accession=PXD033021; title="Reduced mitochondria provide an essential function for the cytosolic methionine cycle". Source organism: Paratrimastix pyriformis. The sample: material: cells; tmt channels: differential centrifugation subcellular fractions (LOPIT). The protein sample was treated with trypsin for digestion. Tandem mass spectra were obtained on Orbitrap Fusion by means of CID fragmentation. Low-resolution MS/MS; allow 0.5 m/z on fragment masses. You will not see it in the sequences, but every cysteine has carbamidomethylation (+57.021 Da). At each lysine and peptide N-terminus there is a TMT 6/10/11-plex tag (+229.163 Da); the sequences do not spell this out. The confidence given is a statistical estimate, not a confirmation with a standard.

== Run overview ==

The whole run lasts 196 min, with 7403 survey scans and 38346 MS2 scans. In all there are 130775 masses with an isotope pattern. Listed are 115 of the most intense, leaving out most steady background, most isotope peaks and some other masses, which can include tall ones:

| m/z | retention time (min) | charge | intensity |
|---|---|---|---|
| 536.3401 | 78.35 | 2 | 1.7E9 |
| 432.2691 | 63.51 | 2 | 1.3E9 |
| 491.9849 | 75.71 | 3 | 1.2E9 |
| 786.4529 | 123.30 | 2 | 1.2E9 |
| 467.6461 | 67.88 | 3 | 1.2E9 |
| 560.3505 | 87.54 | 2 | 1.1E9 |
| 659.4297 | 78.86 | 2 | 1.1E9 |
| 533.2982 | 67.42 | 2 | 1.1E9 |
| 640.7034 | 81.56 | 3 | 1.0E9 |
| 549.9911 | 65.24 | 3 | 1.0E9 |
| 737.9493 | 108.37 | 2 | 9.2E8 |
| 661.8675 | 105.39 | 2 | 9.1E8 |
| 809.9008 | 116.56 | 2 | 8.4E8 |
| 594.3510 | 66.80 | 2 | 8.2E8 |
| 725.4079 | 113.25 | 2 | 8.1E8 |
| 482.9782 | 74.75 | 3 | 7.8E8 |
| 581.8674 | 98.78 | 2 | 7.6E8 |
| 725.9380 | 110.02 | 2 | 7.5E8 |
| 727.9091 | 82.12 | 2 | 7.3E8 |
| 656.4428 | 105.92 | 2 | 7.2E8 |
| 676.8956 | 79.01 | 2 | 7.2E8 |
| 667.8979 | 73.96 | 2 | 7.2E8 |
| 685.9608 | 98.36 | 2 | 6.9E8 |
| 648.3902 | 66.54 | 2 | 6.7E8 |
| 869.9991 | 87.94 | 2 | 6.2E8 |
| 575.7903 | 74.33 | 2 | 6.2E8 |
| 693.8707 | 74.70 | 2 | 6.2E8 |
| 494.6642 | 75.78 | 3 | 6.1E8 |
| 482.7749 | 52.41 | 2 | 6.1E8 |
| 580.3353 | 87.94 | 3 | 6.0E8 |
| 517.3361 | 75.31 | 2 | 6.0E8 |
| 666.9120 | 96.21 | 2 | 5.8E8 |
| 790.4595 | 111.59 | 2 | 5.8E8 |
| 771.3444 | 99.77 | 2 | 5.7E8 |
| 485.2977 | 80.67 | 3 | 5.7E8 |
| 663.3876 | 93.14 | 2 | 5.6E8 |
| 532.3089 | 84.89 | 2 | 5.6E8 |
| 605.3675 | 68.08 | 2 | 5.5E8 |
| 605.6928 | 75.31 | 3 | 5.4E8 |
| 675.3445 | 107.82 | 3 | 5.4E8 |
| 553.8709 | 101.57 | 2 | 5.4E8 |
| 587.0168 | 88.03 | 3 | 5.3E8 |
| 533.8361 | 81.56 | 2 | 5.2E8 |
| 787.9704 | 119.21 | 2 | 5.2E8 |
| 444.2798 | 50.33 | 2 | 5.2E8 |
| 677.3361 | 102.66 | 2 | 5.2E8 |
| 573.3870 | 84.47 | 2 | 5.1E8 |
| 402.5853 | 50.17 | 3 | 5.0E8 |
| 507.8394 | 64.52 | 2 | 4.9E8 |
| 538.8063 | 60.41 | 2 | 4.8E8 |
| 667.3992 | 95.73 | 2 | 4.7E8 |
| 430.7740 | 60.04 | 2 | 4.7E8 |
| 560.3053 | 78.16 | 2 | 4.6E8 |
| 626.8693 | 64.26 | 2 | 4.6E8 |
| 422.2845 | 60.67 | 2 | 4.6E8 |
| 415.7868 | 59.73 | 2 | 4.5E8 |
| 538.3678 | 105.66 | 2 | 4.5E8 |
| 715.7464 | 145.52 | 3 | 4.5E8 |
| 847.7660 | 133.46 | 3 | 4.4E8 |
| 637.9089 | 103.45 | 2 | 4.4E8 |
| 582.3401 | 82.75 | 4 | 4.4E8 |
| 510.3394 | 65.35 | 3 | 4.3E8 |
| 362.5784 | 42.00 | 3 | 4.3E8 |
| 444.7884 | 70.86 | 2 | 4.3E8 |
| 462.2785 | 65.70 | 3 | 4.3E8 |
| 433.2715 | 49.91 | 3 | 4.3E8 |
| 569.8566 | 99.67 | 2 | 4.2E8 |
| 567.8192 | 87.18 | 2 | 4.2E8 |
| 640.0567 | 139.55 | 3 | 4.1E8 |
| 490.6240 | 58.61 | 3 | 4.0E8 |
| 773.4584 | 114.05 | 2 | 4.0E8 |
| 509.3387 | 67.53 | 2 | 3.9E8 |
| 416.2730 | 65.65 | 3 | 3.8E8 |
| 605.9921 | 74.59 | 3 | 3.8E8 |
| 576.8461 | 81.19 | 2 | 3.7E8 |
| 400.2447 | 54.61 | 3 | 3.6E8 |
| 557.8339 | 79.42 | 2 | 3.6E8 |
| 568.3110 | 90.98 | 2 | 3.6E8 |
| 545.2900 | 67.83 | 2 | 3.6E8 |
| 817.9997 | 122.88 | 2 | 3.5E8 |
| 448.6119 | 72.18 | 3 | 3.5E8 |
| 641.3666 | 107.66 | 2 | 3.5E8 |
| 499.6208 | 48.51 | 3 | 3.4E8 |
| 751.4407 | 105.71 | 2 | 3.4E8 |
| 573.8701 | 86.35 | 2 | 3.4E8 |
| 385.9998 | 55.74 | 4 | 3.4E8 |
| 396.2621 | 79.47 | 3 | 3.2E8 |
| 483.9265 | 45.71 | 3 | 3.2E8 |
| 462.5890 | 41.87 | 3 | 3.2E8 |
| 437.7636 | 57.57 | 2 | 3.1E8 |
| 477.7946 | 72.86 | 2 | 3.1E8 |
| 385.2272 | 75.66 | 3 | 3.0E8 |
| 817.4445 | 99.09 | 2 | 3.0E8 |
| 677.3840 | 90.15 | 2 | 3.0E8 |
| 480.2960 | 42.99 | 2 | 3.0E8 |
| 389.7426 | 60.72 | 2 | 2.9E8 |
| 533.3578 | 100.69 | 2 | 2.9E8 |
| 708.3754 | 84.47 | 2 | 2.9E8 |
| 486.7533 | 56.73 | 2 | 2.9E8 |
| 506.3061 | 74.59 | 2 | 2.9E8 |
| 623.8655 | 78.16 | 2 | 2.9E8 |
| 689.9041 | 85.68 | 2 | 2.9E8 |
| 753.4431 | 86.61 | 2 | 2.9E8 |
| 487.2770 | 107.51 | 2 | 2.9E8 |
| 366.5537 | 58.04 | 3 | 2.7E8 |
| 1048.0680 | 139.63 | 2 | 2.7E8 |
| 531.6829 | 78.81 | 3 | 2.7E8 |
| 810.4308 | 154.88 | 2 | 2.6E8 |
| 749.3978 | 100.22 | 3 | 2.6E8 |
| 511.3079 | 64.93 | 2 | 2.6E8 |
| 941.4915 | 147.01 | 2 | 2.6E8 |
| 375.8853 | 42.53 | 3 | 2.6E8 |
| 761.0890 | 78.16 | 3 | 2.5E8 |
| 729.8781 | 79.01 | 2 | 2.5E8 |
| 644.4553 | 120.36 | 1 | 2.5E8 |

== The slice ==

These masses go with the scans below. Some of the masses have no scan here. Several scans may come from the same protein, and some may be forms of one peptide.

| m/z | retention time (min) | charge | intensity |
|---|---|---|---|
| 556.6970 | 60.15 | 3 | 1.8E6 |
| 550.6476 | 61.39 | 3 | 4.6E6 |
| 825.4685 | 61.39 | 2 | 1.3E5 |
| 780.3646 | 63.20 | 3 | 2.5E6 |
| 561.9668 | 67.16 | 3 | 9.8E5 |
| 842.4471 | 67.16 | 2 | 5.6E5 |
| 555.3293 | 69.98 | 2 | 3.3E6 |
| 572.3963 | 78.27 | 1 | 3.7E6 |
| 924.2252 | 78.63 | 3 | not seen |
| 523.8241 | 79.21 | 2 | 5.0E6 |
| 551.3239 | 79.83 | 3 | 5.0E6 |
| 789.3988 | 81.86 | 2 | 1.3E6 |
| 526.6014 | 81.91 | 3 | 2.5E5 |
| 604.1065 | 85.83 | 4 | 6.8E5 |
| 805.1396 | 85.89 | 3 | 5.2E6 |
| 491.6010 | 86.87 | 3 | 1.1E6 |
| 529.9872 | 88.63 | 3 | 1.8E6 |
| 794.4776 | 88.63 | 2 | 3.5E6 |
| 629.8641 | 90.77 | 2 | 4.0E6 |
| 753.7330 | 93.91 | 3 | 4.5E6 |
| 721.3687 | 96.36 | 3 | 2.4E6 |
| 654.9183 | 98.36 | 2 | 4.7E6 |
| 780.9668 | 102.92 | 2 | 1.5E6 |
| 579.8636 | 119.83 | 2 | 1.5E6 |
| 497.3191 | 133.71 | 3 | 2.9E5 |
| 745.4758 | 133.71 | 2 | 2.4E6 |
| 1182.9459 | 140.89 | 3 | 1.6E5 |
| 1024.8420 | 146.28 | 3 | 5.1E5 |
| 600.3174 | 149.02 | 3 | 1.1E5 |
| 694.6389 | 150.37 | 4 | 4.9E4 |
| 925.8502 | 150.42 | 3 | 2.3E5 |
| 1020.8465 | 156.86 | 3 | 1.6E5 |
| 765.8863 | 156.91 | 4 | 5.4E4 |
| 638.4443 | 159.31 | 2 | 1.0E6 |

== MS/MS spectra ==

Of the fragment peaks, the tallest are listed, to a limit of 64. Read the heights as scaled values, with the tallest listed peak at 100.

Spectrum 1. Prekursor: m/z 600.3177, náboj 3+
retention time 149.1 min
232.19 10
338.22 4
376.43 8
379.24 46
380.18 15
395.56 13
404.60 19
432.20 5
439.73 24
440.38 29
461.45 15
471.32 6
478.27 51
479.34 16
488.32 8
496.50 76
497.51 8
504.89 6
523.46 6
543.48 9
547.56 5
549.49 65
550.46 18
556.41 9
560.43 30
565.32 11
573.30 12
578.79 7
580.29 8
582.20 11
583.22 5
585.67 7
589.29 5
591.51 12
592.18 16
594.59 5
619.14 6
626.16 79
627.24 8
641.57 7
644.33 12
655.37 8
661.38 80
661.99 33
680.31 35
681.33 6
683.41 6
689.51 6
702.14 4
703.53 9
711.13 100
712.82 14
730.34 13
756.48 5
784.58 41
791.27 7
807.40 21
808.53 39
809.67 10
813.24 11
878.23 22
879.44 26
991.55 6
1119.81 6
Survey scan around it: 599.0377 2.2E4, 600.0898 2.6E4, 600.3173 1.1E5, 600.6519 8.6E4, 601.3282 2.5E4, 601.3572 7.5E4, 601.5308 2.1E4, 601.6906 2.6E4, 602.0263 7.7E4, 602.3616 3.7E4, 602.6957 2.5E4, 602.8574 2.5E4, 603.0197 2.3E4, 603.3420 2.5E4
Proposed peptide: DEGLYALQMAVFGR - very strong
Source protein: Auxin transport protein BIG (PAPYR_8637, A0ABQ8UET3)
Fragment ions:
232.19	y2
379.24	y3
380.18	y3 M+1
439.73	b6 2+
461.45	y8 2+
478.27	y4
479.34	y4 M+1
496.50	b7 2+
549.49	y5
550.46	y5 M+1
560.43	b8 2+
578.79	y10 2+
626.16	b9 2+
644.33	b4
661.38	b10 2+
680.31	y6
681.33	y6 M+1
711.13	b11 2+
784.58	b12 2+
807.40	b5
808.53	y7
809.67	y7 M+1
813.24	b13 2+
991.55	b7

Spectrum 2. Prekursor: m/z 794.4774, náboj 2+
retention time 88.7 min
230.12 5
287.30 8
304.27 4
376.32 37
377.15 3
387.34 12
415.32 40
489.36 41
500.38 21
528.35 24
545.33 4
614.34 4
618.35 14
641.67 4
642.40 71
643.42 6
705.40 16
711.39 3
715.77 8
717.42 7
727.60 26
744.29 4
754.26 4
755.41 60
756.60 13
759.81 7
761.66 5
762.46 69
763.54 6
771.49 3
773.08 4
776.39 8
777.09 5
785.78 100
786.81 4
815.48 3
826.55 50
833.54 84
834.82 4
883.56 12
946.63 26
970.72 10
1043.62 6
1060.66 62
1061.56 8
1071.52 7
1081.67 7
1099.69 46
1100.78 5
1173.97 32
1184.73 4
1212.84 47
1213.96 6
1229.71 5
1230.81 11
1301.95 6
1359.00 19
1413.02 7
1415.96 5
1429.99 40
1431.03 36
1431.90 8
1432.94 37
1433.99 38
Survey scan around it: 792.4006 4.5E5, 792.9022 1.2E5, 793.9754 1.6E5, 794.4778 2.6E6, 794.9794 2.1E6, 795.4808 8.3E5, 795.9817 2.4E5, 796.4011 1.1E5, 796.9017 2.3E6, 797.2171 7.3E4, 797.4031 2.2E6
Proposed peptide: GQINIAGSEIK - very strong
Source protein: Dual adapter for phosphotyrosine and 3-phosphotyrosine and 3-phosphoinositide (PAPYR_9244, A0ABQ8UCJ1)
Fragment ions:
287.30	b1
376.32	y1
377.15	y1 M+1
387.34	a2
415.32	b2
489.36	y2
500.38	a3
528.35	b3
614.34	a4
618.35	y3
642.40	b4
643.42	b4 M+1
705.40	y4
727.60	a5
755.41	b5
756.60	b5 M+1
762.46	y5
763.54	y5 M+1
785.78	p-H2O 2+
815.48	y6-H2O
826.55	b6
833.54	y6
883.56	b7
946.63	y7
970.72	b8
1043.62	y8-NH3
1060.66	y8
1061.56	y8 M+1
1081.67	b9-H2O
1099.69	b9
1100.78	b9 M+1
1184.73	a10
1212.84	b10
1213.96	b10 M+1
1301.95	y10

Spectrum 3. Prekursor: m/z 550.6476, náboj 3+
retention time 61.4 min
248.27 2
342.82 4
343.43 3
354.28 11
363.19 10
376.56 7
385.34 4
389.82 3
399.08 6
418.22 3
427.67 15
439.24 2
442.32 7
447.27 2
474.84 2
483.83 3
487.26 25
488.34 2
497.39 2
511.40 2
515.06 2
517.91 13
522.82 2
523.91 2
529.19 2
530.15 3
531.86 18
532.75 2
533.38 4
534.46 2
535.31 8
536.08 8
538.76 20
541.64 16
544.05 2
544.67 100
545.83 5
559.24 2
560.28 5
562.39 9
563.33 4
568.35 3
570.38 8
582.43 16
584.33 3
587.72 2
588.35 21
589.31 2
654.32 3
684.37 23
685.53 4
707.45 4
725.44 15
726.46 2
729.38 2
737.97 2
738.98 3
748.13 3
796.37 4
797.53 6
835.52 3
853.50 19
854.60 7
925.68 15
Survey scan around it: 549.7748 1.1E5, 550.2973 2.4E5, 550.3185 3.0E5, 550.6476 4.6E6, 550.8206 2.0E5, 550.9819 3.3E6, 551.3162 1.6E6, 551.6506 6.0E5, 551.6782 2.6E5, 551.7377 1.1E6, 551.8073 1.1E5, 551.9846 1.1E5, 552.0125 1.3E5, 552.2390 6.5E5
Proposed peptide: LVQNIGAHTPNTR - very strong
Source protein: Auxin transport protein BIG (PAPYR_8637, A0ABQ8UET3)
Fragment ions:
343.43	b1
354.28	y6-H2O 2+
363.19	y6 2+
427.67	b6 2+ or y8 2+
442.32	b2
483.83	y9 2+
487.26	y4
488.34	y4 M+1
531.86	b8 2+ or y10-H2O 2+
544.67	p-H2O 3+
570.38	b3
582.43	b9 2+
588.35	y5
589.31	y5 M+1
654.32	y12 2+
684.37	b4
685.53	b4 M+1
725.44	y6
726.46	y6 M+1
796.37	y7
797.53	b5
853.50	y8
925.68	b7

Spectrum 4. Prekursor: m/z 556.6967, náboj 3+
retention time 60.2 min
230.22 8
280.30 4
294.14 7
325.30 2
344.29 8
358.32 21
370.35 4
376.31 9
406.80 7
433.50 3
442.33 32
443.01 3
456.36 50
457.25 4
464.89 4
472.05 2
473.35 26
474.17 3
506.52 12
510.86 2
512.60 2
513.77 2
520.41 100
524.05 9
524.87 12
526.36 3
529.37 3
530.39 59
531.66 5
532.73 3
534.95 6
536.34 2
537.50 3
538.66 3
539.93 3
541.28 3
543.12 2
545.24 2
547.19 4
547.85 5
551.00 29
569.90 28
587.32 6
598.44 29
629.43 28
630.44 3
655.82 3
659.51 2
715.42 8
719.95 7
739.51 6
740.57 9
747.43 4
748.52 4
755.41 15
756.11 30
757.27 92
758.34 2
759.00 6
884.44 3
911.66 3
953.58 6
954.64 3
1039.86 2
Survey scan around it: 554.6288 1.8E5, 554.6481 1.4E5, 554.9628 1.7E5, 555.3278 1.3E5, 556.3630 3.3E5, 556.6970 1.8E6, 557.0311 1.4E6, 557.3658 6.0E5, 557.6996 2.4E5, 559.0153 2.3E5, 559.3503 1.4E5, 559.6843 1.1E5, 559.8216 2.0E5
Proposed peptide: KQPVQVGPK - very strong
Source protein: Dual adapter for phosphotyrosine and 3-phosphotyrosine and 3-phosphoinositide (PAPYR_9244, A0ABQ8UCJ1)
Fragment ions:
358.32	y1-H2O or b2 2+
376.31	y1
406.80	b3 2+
456.36	b4 2+
473.35	y2
474.17	y2 M+1
520.41	b5 2+
530.39	y3
551.00	p-H2O 3+
569.90	b6 2+
598.44	b7 2+
629.43	y4
630.44	y4 M+1
715.42	b2
911.66	b4
953.58	y7
954.64	y7 M+1

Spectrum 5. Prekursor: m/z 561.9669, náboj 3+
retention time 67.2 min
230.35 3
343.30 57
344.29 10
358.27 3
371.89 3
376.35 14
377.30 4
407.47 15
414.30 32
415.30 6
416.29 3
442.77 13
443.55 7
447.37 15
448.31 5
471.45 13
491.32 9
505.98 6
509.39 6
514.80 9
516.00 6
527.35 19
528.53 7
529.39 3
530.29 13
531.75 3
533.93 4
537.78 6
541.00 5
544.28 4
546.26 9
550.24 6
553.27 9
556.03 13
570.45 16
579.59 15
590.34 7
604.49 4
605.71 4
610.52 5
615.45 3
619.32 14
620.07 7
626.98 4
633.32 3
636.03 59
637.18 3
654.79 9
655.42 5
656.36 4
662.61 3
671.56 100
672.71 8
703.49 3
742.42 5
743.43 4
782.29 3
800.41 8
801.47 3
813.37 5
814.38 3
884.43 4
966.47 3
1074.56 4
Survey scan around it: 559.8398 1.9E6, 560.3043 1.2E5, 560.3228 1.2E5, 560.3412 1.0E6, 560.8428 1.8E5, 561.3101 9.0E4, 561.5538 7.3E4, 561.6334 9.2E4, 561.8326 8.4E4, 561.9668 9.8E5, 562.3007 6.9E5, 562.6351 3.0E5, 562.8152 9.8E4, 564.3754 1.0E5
Proposed peptide: PTGAEGAAGSELAPAR - very strong
Source protein: Auxin transport protein BIG (PAPYR_8637, A0ABQ8UET3)
Fragment ions:
343.30	y3
407.47	b7 2+
414.30	y4
415.30	y4 M+1
442.77	b8 2+
471.45	b9 2+
491.32	y11-H2O 2+
514.80	b10 2+
527.35	y5
528.53	y5 M+1
570.45	b11-H2O 2+
579.59	b11 2+
636.03	b12 2+
671.56	b13 2+
742.42	b6
800.41	y8
801.47	y8 M+1
813.37	b7
814.38	b7 M+1
884.43	b8

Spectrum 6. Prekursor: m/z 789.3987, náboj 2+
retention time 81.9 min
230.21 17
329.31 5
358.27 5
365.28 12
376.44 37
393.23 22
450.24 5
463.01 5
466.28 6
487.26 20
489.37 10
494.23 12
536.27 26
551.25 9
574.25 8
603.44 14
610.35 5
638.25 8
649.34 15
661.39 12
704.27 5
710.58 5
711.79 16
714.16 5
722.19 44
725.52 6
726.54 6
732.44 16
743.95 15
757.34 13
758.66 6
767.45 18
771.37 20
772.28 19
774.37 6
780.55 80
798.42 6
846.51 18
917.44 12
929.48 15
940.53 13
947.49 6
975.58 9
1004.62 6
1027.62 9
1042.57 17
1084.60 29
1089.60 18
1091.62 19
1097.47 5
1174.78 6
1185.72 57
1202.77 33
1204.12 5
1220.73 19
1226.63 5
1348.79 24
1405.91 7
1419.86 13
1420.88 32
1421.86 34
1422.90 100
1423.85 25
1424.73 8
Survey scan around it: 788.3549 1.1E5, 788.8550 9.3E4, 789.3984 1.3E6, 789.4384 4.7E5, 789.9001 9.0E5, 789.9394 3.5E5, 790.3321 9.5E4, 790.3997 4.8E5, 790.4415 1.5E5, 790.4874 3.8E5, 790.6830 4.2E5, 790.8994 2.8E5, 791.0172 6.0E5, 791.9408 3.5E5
Proposed peptide: YTGSCMLCK - very strong
Source protein: Auxin transport protein BIG (PAPYR_8637, A0ABQ8UET3)
Fragment ions:
358.27	y1-H2O
365.28	a1
376.44	y1
393.23	b1
466.28	a2
494.23	b2
536.27	y2
551.25	b3
610.35	a4
638.25	b4
649.34	y3
798.42	b5
929.48	b6
940.53	y5
1027.62	y6
1042.57	b7
1084.60	y7
1185.72	y8
1202.77	b8

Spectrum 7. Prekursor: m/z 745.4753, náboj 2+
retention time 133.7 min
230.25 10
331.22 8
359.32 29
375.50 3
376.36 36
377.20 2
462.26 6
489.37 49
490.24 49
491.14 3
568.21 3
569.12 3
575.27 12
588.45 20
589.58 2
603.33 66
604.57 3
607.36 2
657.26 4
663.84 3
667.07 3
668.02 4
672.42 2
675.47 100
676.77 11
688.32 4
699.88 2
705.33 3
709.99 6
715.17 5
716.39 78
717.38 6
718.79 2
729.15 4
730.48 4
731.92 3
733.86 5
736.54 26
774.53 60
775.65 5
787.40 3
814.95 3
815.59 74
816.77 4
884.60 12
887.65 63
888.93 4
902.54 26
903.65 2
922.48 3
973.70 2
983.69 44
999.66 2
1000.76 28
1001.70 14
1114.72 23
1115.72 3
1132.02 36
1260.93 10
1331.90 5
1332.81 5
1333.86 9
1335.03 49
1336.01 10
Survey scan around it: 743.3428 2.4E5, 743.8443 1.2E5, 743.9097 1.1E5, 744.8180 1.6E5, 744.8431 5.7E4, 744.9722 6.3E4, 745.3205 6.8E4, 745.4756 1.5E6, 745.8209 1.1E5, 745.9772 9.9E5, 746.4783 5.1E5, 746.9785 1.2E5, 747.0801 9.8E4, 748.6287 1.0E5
Proposed peptide: EMILVSVLK - very strong
Source protein: Auxin transport protein BIG (PAPYR_8637, A0ABQ8UET3)
Fragment ions:
331.22	a1
359.32	b1 or y1-NH3
376.36	y1
377.20	y1 M+1
462.26	a2
489.37	y2
490.24	b2
491.14	b2 M+1
575.27	a3
588.45	y3
589.58	y3 M+1
603.33	b3
675.47	y4
716.39	b4
717.38	b4 M+1
736.54	p-H2O 2+
774.53	y5
775.65	y5 M+1
815.59	b5
816.77	b5 M+1
884.60	b6-H2O
887.65	y6
902.54	b6
903.65	b6 M+1
973.70	a7
983.69	b7-H2O or y7-NH3
1000.76	y7
1114.72	b8
1115.72	b8 M+1
1132.02	y8

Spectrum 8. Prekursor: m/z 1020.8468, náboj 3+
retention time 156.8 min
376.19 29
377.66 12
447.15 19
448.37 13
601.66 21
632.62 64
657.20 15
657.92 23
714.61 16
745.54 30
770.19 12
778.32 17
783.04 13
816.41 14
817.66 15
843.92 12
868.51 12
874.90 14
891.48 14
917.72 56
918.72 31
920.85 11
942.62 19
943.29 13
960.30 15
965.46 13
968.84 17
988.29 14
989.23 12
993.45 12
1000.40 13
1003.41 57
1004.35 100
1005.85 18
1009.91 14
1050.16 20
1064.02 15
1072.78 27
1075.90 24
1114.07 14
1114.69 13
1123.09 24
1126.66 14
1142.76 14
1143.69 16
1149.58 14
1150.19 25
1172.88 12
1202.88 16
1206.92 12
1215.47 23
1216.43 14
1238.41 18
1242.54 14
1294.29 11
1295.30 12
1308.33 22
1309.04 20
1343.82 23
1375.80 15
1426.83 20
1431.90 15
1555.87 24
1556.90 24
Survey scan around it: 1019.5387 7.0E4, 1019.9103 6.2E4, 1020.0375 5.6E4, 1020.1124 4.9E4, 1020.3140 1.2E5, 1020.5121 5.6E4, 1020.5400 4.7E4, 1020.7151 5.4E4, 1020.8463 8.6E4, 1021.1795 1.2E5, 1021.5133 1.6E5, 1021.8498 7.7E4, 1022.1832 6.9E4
Proposed peptide: EYFICAENGLEMN[+0.9840]GWVTAINAAK - strong
Source protein: Dual adapter for phosphotyrosine and 3-phosphotyrosine and 3-phosphoinositide (PAPYR_9244, A0ABQ8UCJ1)
Fragment ions:
632.62	y4
745.54	y5
843.92	b12 2+
874.90	y14 2+
917.72	y7
918.72	y7 M+1
942.62	b5
960.30	y16 2+
1072.78	b16 2+
1123.09	b17 2+
1142.76	b7
1202.88	y9
1215.47	b19 2+
1426.83	b10
1555.87	b11
1556.90	b11 M+1

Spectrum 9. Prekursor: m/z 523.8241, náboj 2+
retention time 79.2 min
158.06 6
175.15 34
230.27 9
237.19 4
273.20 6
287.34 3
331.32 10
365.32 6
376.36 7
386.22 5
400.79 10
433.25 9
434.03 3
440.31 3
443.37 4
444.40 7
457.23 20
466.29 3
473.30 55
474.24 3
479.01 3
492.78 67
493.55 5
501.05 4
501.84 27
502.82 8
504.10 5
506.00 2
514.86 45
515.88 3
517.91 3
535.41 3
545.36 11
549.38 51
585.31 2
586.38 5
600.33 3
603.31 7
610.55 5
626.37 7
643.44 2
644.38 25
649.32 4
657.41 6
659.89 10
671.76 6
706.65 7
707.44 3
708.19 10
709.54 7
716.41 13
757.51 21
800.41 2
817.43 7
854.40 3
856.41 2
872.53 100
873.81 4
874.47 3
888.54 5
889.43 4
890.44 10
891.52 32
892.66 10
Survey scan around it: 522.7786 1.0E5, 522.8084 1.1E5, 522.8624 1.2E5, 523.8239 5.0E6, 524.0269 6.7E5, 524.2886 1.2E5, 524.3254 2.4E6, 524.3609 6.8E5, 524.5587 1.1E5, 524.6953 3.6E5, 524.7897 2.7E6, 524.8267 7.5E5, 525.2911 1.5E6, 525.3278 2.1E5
Proposed peptide: TLTVLDR - very strong
Source protein: Auxin transport protein BIG (PAPYR_8637, A0ABQ8UET3)
Fragment ions:
158.06	y1-NH3
175.15	y1
273.20	y2-NH3
331.32	b1
386.22	y3-NH3
444.40	b2
514.86	p-H2O 2+
545.36	b3
585.31	y5-H2O
586.38	y5-NH3
603.31	y5
626.37	b4-H2O
644.38	b4
716.41	y6
757.51	b5
872.53	b6

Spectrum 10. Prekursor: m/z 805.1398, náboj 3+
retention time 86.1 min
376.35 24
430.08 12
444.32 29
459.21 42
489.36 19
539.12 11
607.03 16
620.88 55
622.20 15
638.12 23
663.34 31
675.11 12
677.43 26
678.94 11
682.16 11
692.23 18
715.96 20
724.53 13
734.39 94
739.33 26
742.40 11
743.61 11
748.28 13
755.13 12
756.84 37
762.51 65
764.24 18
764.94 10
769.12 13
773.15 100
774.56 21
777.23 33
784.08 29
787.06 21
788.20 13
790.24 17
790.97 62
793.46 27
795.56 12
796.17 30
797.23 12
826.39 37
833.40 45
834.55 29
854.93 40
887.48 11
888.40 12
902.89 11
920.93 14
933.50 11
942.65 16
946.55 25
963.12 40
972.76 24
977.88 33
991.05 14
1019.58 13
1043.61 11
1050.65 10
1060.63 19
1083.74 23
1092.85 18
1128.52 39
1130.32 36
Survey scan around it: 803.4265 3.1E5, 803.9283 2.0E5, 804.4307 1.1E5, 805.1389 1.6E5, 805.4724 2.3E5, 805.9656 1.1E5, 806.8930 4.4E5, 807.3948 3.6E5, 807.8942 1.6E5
Against scan 2, the neutral mass is about 825.46 Da heavier. Recurring here: that scan's y1, y2, y5, y6, y7 and y8.
Proposed peptide: NDAKPAGQINIAGSEIK - very strong
Source protein: Dual adapter for phosphotyrosine and 3-phosphotyrosine and 3-phosphoinositide (PAPYR_9244, A0ABQ8UCJ1)
Fragment ions:
376.35	y1
444.32	b4 2+
459.21	b2
489.36	y2
620.88	b8 2+
677.43	b9 2+
734.39	b10 2+
762.51	y5
764.24	y13 2+
790.97	b11 2+
826.39	b12 2+
833.40	y6
834.55	y6 M+1
854.93	b13 2+
887.48	b4
942.65	y14 2+
946.55	y7
963.12	b15 2+
977.88	y15 2+
1019.58	b16 2+
1060.63	y8

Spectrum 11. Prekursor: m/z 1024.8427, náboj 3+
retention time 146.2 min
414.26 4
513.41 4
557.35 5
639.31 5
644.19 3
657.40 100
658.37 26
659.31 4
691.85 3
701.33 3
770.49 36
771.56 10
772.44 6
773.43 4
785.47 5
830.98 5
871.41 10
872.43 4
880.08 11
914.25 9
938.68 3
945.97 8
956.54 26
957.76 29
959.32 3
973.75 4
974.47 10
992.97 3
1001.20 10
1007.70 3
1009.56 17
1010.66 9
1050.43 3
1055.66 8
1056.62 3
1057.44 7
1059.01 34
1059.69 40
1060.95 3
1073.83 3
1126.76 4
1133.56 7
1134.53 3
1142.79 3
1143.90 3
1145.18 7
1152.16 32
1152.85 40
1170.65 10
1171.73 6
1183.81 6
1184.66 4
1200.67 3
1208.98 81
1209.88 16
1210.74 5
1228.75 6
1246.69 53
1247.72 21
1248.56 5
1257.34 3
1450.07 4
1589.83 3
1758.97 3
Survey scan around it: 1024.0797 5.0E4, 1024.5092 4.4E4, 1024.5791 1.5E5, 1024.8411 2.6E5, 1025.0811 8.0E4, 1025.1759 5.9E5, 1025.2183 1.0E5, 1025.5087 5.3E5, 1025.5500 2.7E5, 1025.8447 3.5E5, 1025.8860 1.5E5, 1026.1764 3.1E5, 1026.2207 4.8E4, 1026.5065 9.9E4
Proposed peptide: GGSGSGEGEGEIPGGMAVMGAVWLPGTQVR - strong
Source protein: Auxin transport protein BIG (PAPYR_8637, A0ABQ8UET3)
Fragment ions:
557.35	b5-H2O
639.31	y6-H2O
657.40	y6
658.37	y6 M+1
770.49	y7
771.56	y7 M+1
880.08	b18 2+
914.25	y18 2+
956.54	y8
1009.56	b21 2+
1055.66	y9
1056.62	y9 M+1
1059.01	b22 2+
1126.76	y10
1133.56	b11
1134.53	b11 M+1
1152.16	b23 2+
1183.81	y11
1184.66	y11 M+1
1208.98	b24 2+
1246.69	b12
1247.72	b12 M+1
1257.34	b25 2+
1758.97	b18

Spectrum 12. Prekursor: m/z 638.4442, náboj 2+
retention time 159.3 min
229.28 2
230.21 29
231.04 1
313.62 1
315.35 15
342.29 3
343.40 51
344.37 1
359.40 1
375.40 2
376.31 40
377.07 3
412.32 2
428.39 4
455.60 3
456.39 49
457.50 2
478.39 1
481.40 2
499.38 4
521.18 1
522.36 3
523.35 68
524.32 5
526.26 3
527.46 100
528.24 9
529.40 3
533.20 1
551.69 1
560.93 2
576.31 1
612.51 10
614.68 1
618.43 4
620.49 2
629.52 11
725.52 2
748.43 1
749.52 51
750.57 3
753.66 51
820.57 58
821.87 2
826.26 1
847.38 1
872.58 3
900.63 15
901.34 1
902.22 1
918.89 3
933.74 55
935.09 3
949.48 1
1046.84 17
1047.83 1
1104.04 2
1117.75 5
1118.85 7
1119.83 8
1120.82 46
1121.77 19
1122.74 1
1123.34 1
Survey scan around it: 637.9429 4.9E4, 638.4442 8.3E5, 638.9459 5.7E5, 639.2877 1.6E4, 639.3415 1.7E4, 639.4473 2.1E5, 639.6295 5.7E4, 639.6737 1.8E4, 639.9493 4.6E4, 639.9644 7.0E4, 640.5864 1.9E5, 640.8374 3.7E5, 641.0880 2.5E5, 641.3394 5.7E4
Proposed peptide: LLALLFK - very strong
Source protein: Auxin transport protein BIG (PAPYR_8637, A0ABQ8UET3)
Fragment ions:
315.35	a1
343.40	b1
376.31	y1
428.39	a2
456.39	b2
457.50	b2 M+1
499.38	a3
523.35	y2
524.32	y2 M+1
527.46	b3
612.51	a4
618.43	y3-H2O
629.52	p-H2O 2+
725.52	a5
749.52	y4
750.57	y4 M+1
753.66	b5
820.57	y5
872.58	a6
900.63	b6
933.74	y6

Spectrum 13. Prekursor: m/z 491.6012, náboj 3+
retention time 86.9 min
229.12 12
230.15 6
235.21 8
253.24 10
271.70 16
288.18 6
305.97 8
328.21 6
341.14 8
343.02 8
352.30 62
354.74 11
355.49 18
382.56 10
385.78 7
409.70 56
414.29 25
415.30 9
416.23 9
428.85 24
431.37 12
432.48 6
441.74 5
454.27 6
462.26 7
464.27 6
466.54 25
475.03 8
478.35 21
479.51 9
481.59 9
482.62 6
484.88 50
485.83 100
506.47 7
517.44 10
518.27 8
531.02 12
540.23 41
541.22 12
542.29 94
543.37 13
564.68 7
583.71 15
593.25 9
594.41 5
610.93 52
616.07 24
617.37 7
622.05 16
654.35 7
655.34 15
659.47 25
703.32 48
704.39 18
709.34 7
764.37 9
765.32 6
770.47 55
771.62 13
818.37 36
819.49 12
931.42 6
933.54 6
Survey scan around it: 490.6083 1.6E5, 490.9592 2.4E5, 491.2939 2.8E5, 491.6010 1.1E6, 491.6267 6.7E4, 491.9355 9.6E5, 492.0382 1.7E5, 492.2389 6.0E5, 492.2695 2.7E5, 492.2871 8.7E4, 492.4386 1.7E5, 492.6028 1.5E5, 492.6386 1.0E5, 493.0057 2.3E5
Proposed peptide: LAQLDYMRPH - very strong
Source protein: Auxin transport protein BIG (PAPYR_8637, A0ABQ8UET3)
Fragment ions:
253.24	y2
352.30	y5 2+
385.78	b5 2+
409.70	y6 2+
414.29	b2
415.30	b2 M+1
466.54	y7 2+
485.83	p-H2O 3+
540.23	y4
541.22	y4 M+1
542.29	b3
543.37	b3 M+1
610.93	b8 2+
655.34	b4
659.47	b9 2+
703.32	y5
704.39	y5 M+1
770.47	b5
771.62	b5 M+1
818.37	y6
819.49	y6 M+1
931.42	y7
933.54	b6

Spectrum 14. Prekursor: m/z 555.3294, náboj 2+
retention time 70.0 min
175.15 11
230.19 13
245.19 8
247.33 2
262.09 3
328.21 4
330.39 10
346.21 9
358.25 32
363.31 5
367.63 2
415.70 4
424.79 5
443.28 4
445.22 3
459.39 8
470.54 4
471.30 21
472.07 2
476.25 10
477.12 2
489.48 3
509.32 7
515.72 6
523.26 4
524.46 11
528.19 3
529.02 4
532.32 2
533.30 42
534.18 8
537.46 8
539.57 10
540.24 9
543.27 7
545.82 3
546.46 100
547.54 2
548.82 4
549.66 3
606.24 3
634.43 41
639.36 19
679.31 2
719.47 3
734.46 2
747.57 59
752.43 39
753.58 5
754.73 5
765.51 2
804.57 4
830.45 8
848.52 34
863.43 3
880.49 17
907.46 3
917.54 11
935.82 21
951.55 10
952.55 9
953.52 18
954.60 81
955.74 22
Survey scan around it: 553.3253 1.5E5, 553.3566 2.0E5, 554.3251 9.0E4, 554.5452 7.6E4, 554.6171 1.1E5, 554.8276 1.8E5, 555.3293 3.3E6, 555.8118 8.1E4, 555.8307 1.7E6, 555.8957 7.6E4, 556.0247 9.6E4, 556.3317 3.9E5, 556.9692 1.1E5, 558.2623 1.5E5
Proposed peptide: QLYLTSR - very strong
Source protein: Auxin transport protein BIG (PAPYR_8637, A0ABQ8UET3)
Fragment ions:
175.15	y1
245.19	y2-NH3
262.09	y2
330.39	a1
346.21	y3-NH3
358.25	b1
363.31	y3
443.28	a2
471.30	b2
476.25	y4
477.12	y4 M+1
546.46	p-H2O 2+
634.43	b3
639.36	y5
719.47	a4
734.46	y6-H2O
747.57	b4
752.43	y6
753.58	y6 M+1
830.45	b5-H2O
848.52	b5
917.54	b6-H2O

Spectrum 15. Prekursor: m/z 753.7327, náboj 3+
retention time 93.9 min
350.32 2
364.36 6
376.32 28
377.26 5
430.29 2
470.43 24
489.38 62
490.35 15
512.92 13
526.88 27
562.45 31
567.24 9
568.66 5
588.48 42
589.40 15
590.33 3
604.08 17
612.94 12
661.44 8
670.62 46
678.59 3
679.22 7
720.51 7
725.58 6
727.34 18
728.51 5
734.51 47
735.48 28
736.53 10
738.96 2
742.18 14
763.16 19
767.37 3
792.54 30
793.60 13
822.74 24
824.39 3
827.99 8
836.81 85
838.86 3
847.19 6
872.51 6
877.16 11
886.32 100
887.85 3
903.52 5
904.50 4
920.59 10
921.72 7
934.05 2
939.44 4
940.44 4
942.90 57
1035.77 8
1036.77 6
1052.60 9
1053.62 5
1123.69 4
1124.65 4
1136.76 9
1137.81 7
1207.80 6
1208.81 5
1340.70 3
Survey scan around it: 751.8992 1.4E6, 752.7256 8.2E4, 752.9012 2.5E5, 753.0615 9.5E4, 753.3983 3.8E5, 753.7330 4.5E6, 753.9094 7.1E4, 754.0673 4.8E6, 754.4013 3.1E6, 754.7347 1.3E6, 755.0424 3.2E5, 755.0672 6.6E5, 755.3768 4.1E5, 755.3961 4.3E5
Proposed peptide: AEHCPDIATDQGFVLK - very strong
Source protein: Auxin transport protein BIG (PAPYR_8637, A0ABQ8UET3)
Fragment ions:
364.36	b4 2+
376.32	y1
377.26	y1 M+1
430.29	b2
470.43	b6 2+
489.38	y2
490.35	y2 M+1
526.88	b7 2+
562.45	b8 2+
567.24	b3
588.48	y3
589.40	y3 M+1
604.08	b9-H2O 2+ or y9 2+
612.94	b9 2+
670.62	b10 2+
727.34	b4
728.51	b4 M+1
734.51	b11 2+
735.48	y4
736.53	y4 M+1
763.16	b12 2+
792.54	y5
793.60	y5 M+1
824.39	b5
836.81	b13 2+
847.19	y13 2+
877.16	b14-H2O 2+
886.32	b14 2+
903.52	y6-NH3
920.59	y6
921.72	y6 M+1
939.44	b6
942.90	b15 2+
1035.77	y7
1036.77	y7 M+1
1052.60	b7
1053.62	b7 M+1
1123.69	b8
1136.76	y8
1137.81	y8 M+1
1207.80	y9
1208.81	y9 M+1

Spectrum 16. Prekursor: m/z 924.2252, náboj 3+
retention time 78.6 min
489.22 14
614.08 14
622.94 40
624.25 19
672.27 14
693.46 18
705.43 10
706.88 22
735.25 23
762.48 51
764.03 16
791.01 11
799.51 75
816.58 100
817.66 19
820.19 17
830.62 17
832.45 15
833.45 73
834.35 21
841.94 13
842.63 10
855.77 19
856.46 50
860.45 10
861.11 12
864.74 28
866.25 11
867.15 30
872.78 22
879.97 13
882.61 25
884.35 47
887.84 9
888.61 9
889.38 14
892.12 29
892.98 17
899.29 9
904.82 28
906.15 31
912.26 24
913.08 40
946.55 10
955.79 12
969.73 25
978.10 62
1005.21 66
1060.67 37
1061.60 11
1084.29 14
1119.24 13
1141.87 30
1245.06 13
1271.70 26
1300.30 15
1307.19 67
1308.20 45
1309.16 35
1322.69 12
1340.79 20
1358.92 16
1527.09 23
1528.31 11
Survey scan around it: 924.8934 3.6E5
Against scan 10, this peptide measures about 357.26 Da heavier. Shared peaks include that scan's y2, y5, y6, y7, y8, y13 2+ and y15 2+. Shifted by that mass, divided by the ion's charge: that scan's b2 to 816.58 (b3 here), b4 2+ to 622.94 (b5 2+ here), b9 2+ to 856.46 (b10 2+ here), b10 2+ to 913.08 (b11 2+ here), b12 2+ to 1005.21 (b13 2+ here).
Proposed peptide: KNDAKPAGQINIAGSEIK - very strong
Source protein: Dual adapter for phosphotyrosine and 3-phosphotyrosine and 3-phosphoinositide (PAPYR_9244, A0ABQ8UCJ1)
Fragment ions:
489.22	y2
622.94	b5 2+
705.43	y4
762.48	y5
764.03	y13 2+
799.51	b9 2+ or b17 3+
816.58	b3
817.66	b3 M+1
833.45	y6
834.35	y6 M+1
856.46	b10 2+
913.08	b11 2+
946.55	y7
978.10	y15 2+
1005.21	b13 2+
1060.67	y8
1061.60	y8 M+1
1141.87	b16 2+
1358.92	y11
1527.09	y13

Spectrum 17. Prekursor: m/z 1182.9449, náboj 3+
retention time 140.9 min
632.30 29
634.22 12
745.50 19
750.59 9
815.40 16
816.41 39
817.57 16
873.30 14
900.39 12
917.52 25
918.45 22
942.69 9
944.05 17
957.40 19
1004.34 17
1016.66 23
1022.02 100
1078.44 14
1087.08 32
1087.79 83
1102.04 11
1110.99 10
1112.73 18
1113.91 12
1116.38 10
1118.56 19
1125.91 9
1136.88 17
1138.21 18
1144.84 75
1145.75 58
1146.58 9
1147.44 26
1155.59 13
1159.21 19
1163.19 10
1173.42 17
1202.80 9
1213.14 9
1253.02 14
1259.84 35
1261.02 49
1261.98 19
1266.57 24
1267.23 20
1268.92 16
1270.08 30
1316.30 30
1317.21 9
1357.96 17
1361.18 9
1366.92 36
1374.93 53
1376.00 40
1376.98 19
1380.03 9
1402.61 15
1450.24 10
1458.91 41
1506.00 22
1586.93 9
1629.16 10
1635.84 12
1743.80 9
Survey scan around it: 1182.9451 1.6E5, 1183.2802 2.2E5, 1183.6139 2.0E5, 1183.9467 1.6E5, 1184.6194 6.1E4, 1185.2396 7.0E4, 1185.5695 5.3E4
Relative to scan 8, the neutral mass is about 486.29 Da heavier. Shared peaks include that scan's y4, y5, y7 and y9.
Proposed peptide: EKEYFICAEN[+0.9840]GLEMNGWVTAINAAK - weak; alternatively EKEYFICAENGLEMN[+0.9840]GWVTAINAAK - very weak
The peaks do not settle the modification site.
Source protein: Dual adapter for phosphotyrosine and 3-phosphotyrosine and 3-phosphoinositide (PAPYR_9244, A0ABQ8UCJ1)
Fragment ions (best match):
632.30	y4
745.50	y5
750.59	b8 2+
816.41	y6
917.52	y7
957.40	b12 2+
1016.66	y8
1022.02	b13 2+
1087.79	b14 2+
1144.84	b15 2+
1155.59	b5
1173.42	b16 2+
1202.80	y9
1259.84	y10
1266.57	b17 2+
1268.92	b6
1270.08	y21 2+
1743.80	b10

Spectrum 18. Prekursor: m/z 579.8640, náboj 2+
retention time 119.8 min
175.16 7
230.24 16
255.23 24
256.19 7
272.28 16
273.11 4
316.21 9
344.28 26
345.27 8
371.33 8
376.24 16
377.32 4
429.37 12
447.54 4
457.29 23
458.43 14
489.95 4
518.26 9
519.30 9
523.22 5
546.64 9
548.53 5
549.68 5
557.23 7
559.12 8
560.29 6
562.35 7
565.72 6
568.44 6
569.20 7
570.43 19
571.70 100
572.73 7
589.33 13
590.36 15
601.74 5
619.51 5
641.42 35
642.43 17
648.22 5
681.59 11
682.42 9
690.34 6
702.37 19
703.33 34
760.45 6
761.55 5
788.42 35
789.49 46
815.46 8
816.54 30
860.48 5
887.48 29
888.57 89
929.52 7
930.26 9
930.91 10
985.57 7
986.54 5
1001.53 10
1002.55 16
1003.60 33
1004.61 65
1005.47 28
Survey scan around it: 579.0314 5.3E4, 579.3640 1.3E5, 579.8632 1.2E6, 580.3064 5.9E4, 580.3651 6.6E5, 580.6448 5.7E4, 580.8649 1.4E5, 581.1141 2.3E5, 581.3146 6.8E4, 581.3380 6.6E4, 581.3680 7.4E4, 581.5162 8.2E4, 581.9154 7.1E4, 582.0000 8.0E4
Proposed peptide: NLLAFVPR - very strong
Source protein: Auxin transport protein BIG (PAPYR_8637, A0ABQ8UET3)
Fragment ions:
175.16	y1
255.23	y2-NH3
272.28	y2
316.21	a1
344.28	b1
371.33	y3
429.37	a2
457.29	b2
518.26	y4
570.43	b3
571.70	p-NH3 2+
589.33	y5
641.42	b4
642.43	b4 M+1
702.37	y6
760.45	a5
788.42	b5
815.46	y7
887.48	b6

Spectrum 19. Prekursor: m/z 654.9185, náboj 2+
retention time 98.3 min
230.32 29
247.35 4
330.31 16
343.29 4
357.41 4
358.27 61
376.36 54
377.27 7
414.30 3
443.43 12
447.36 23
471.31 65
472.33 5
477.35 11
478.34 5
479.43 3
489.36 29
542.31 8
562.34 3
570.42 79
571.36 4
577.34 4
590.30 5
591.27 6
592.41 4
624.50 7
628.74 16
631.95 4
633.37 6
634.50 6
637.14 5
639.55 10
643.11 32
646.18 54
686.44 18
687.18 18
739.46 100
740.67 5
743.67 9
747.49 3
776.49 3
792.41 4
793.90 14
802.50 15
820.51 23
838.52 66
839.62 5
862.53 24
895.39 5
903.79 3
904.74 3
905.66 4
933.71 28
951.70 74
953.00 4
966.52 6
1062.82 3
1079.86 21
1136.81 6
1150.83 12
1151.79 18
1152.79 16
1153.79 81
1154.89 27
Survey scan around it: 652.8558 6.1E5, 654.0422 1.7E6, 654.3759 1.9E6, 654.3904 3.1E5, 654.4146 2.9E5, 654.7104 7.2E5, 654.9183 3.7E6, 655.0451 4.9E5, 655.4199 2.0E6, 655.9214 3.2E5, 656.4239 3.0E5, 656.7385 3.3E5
Proposed peptide: QLVSYLK - moderate
Source protein: Auxin transport protein BIG (PAPYR_8637, A0ABQ8UET3), if the peptide is right
Fragment ions:
330.31	a1
358.27	b1
376.36	y1
377.27	y1 M+1
443.43	a2
471.31	b2
489.36	y2
542.31	a3
570.42	b3
571.36	b3 M+1
634.50	y3-H2O
646.18	p-H2O 2+
739.46	y4
802.50	b5-H2O
820.51	b5
838.52	y5
839.62	y5 M+1
905.66	a6
933.71	b6 or y6-H2O
951.70	y6

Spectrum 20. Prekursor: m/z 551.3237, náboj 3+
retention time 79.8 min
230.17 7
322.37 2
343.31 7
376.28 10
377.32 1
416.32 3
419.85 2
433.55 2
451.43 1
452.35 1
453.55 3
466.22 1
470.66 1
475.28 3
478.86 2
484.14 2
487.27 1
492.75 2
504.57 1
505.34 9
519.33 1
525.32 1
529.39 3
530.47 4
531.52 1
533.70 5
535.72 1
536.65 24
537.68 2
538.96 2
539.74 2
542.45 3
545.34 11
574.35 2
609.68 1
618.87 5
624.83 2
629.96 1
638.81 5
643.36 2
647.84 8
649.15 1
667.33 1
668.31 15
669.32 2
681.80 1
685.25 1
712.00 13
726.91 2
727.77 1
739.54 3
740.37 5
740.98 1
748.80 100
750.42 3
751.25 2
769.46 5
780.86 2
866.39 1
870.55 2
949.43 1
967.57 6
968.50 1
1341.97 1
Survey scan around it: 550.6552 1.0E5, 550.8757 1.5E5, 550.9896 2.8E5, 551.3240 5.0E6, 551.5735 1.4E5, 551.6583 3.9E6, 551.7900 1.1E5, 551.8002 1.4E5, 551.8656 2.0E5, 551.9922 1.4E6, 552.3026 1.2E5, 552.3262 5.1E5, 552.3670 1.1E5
Proposed peptide: WLRPTTYEK - very strong
Source protein: Auxin transport protein BIG (PAPYR_8637, A0ABQ8UET3)
Fragment ions:
343.31	b3 2+
376.28	y1
377.32	y1 M+1
416.32	b1
475.28	y6-H2O 2+
492.75	b6 2+
505.34	y2
529.39	b2
545.34	p-H2O 3+
618.87	y8 2+
638.81	b8 2+
668.31	y3
669.32	y3 M+1
769.46	y4
870.55	y5
967.57	y6
968.50	y6 M+1

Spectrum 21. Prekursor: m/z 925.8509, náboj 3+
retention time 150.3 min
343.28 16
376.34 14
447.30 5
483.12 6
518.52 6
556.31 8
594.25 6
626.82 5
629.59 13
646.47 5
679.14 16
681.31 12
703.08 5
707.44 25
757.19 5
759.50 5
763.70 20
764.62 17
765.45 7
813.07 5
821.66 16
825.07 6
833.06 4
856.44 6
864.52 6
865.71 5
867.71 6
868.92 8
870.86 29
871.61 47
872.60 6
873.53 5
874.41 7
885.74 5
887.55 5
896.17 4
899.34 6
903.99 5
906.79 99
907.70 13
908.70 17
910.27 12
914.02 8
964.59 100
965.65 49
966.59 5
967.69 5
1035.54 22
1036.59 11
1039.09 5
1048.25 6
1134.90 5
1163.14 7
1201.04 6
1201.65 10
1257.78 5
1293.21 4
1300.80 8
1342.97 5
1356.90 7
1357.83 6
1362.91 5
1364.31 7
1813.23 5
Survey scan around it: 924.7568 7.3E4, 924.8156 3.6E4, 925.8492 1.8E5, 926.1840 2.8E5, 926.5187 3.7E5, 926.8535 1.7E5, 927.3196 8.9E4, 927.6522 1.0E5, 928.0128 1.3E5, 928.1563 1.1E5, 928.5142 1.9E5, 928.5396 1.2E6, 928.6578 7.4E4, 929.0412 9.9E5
Proposed peptide: LPPSFNATAEVGLDVAPSVSFAK - very strong
Source protein: Auxin transport protein BIG (PAPYR_8637, A0ABQ8UET3)
Fragment ions:
343.28	b1
376.34	y1
447.30	y2
518.52	y8 2+
629.59	b10 2+
679.14	b11 2+
681.31	y4
707.44	b12 2+
763.70	b13 2+
821.66	b14 2+
870.86	b15 2+
906.79	b16 2+
910.27	y16 2+
964.59	y7
965.65	y7 M+1
1035.54	y8
1036.59	y8 M+1
1039.09	b19-H2O 2+
1048.25	b19 2+
1257.78	b10
1356.90	b11
1357.83	b11 M+1
1362.91	y11

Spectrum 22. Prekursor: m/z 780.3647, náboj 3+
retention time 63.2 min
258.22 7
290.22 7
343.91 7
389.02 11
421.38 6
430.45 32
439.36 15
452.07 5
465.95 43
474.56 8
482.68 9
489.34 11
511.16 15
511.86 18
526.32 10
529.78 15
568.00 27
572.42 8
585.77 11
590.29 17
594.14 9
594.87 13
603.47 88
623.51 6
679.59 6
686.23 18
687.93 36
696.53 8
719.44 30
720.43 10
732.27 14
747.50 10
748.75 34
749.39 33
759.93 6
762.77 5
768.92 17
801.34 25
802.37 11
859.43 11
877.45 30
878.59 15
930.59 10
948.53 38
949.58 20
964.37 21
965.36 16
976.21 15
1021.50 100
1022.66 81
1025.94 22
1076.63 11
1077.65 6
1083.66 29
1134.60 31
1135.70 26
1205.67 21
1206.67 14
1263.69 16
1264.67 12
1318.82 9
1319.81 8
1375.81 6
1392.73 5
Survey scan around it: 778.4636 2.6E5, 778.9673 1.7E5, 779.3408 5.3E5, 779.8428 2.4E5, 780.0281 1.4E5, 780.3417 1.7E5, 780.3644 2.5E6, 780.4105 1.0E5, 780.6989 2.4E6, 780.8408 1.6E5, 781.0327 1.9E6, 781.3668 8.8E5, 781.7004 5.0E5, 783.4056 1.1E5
Proposed peptide: STATEGTAQEIGYDCHVDR - very strong
Source protein: Auxin transport protein BIG (PAPYR_8637, A0ABQ8UET3)
Fragment ions:
290.22	y2
343.91	y5 2+
389.02	y3 or b6 2+
439.36	b7 2+
489.34	b3
511.16	y8 2+
526.32	y4
529.78	b9-H2O 2+
568.00	y9 2+
572.42	b4-H2O
590.29	b4
603.47	b10 2+
623.51	y10-H2O 2+
679.59	b12-H2O 2+
686.23	y5
696.53	y11 2+
719.44	b5
720.43	b5 M+1
732.27	y12 2+
801.34	y6
802.37	y6 M+1
859.43	b7-H2O
877.45	b7
878.59	b7 M+1
930.59	b8-H2O
948.53	b8
949.58	b8 M+1
964.37	y7
965.36	y7 M+1
976.21	b16 2+
1021.50	y8
1022.66	y8 M+1
1025.94	b17 2+
1076.63	b9
1077.65	b9 M+1
1134.60	y9
1135.70	y9 M+1
1205.67	b10
1206.67	b10 M+1
1263.69	y10
1264.67	y10 M+1
1318.82	b11
1319.81	b11 M+1
1375.81	b12

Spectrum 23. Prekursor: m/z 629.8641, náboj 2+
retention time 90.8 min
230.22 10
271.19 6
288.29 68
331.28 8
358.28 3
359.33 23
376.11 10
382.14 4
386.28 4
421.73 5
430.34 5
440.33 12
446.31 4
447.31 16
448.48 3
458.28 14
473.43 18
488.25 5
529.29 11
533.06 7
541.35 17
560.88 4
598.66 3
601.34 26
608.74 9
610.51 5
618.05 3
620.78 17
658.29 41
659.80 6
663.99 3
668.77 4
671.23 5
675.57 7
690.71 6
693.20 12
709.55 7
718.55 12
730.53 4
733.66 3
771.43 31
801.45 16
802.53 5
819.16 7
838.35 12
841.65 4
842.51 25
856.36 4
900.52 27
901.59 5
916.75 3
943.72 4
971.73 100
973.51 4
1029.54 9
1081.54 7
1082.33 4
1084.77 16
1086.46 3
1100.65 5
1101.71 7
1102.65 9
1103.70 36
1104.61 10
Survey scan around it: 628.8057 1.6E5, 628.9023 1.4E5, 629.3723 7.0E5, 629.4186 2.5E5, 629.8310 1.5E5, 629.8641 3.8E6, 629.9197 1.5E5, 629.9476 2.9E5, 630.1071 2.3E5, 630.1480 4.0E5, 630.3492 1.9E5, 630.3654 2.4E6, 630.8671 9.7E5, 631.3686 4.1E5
Proposed peptide: EVAEIAELR - very strong
Source protein: Auxin transport protein BIG (PAPYR_8637, A0ABQ8UET3)
Fragment ions:
271.19	y2-NH3
288.29	y2
331.28	a1
359.33	b1
430.34	a2
440.33	b2-H2O
458.28	b2
488.25	y4
529.29	b3
601.34	y5
620.78	p-H2O 2+
658.29	b4
730.53	y6
771.43	b5
801.45	y7
802.53	y7 M+1
842.51	b6
900.52	y8
901.59	y8 M+1

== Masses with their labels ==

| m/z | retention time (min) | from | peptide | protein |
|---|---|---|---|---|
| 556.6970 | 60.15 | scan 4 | KQPVQVGPK | Dual adapter for phosphotyrosine and 3-phosphotyrosine and 3-phosphoinositide (A0ABQ8UCJ1) |
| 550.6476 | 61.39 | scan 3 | LVQNIGAHTPNTR | Auxin transport protein BIG (A0ABQ8UET3) |
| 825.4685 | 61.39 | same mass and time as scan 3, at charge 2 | LVQNIGAHTPNTR | Auxin transport protein BIG (A0ABQ8UET3) |
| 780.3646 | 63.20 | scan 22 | STATEGTAQEIGYDCHVDR | Auxin transport protein BIG (A0ABQ8UET3) |
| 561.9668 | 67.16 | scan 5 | PTGAEGAAGSELAPAR | Auxin transport protein BIG (A0ABQ8UET3) |
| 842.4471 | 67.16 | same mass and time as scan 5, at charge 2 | PTGAEGAAGSELAPAR | Auxin transport protein BIG (A0ABQ8UET3) |
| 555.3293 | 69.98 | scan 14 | QLYLTSR | Auxin transport protein BIG (A0ABQ8UET3) |
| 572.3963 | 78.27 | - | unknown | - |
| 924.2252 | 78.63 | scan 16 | KNDAKPAGQINIAGSEIK | Dual adapter for phosphotyrosine and 3-phosphotyrosine and 3-phosphoinositide (A0ABQ8UCJ1) |
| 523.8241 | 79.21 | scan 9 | TLTVLDR | Auxin transport protein BIG (A0ABQ8UET3) |
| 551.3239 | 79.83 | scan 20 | WLRPTTYEK | Auxin transport protein BIG (A0ABQ8UET3) |
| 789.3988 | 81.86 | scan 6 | YTGSCMLCK | Auxin transport protein BIG (A0ABQ8UET3) |
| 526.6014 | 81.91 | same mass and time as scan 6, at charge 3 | YTGSCMLCK | Auxin transport protein BIG (A0ABQ8UET3) |
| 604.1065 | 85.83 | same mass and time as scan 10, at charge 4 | NDAKPAGQINIAGSEIK | Dual adapter for phosphotyrosine and 3-phosphotyrosine and 3-phosphoinositide (A0ABQ8UCJ1) |
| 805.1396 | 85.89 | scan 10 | NDAKPAGQINIAGSEIK | Dual adapter for phosphotyrosine and 3-phosphotyrosine and 3-phosphoinositide (A0ABQ8UCJ1) |
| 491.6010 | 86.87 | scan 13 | LAQLDYMRPH | Auxin transport protein BIG (A0ABQ8UET3) |
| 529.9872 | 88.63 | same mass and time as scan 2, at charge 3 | GQINIAGSEIK | Dual adapter for phosphotyrosine and 3-phosphotyrosine and 3-phosphoinositide (A0ABQ8UCJ1) |
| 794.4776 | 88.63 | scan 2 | GQINIAGSEIK | Dual adapter for phosphotyrosine and 3-phosphotyrosine and 3-phosphoinositide (A0ABQ8UCJ1) |
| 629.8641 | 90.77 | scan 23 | EVAEIAELR | Auxin transport protein BIG (A0ABQ8UET3) |
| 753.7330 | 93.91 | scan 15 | AEHCPDIATDQGFVLK | Auxin transport protein BIG (A0ABQ8UET3) |
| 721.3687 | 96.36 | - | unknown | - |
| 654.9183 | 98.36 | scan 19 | QLVSYLK (uncertain) | Auxin transport protein BIG (A0ABQ8UET3), if the peptide is right |
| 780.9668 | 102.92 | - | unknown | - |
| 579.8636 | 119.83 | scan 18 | NLLAFVPR | Auxin transport protein BIG (A0ABQ8UET3) |
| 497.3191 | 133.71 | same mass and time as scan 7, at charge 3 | EMILVSVLK | Auxin transport protein BIG (A0ABQ8UET3) |
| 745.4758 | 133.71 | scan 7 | EMILVSVLK | Auxin transport protein BIG (A0ABQ8UET3) |
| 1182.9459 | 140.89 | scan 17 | EKEYFICAEN[+0.9840]GLEMNGWVTAINAAK (site uncertain) | Dual adapter for phosphotyrosine and 3-phosphotyrosine and 3-phosphoinositide (A0ABQ8UCJ1) |
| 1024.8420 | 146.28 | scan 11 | GGSGSGEGEGEIPGGMAVMGAVWLPGTQVR | Auxin transport protein BIG (A0ABQ8UET3) |
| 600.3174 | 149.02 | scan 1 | DEGLYALQMAVFGR | Auxin transport protein BIG (A0ABQ8UET3) |
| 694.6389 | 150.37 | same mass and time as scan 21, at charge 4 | LPPSFNATAEVGLDVAPSVSFAK | Auxin transport protein BIG (A0ABQ8UET3) |
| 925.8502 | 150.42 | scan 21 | LPPSFNATAEVGLDVAPSVSFAK | Auxin transport protein BIG (A0ABQ8UET3) |
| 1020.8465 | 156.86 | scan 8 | EYFICAENGLEMN[+0.9840]GWVTAINAAK | Dual adapter for phosphotyrosine and 3-phosphotyrosine and 3-phosphoinositide (A0ABQ8UCJ1) |
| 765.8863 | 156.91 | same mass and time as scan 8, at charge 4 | EYFICAENGLEMN[+0.9840]GWVTAINAAK | Dual adapter for phosphotyrosine and 3-phosphotyrosine and 3-phosphoinositide (A0ABQ8UCJ1) |
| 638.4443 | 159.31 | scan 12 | LLALLFK | Auxin transport protein BIG (A0ABQ8UET3) |

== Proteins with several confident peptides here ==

- Scans 1, 3, 5, 6, 7, 9, 11, 12, 13, 14, 15, 18, 20, 21, 22 and 23: 16 peptides of Auxin transport protein BIG (PAPYR_8637, A0ABQ8UET3). These scans cover residues 247-276, 520-535, 1271-1289, 1462-1483, 1521-1534, 1604-1610, 1705-1712, 1812-1820, 1855-1863, 1980-1986, 2120-2129, 2257-2288, 2485-2491 and 2511-2526 of its 2710 residues. Scan 19 may belong here too.
- Scans 2, 4, 8, 10, 16 and 17: 6 peptides of Dual adapter for phosphotyrosine and 3-phosphotyrosine and 3-phosphoinositide (PAPYR_9244, A0ABQ8UCJ1). These scans cover residues 214-222, 254-271 and 293-317 of its 319 residues.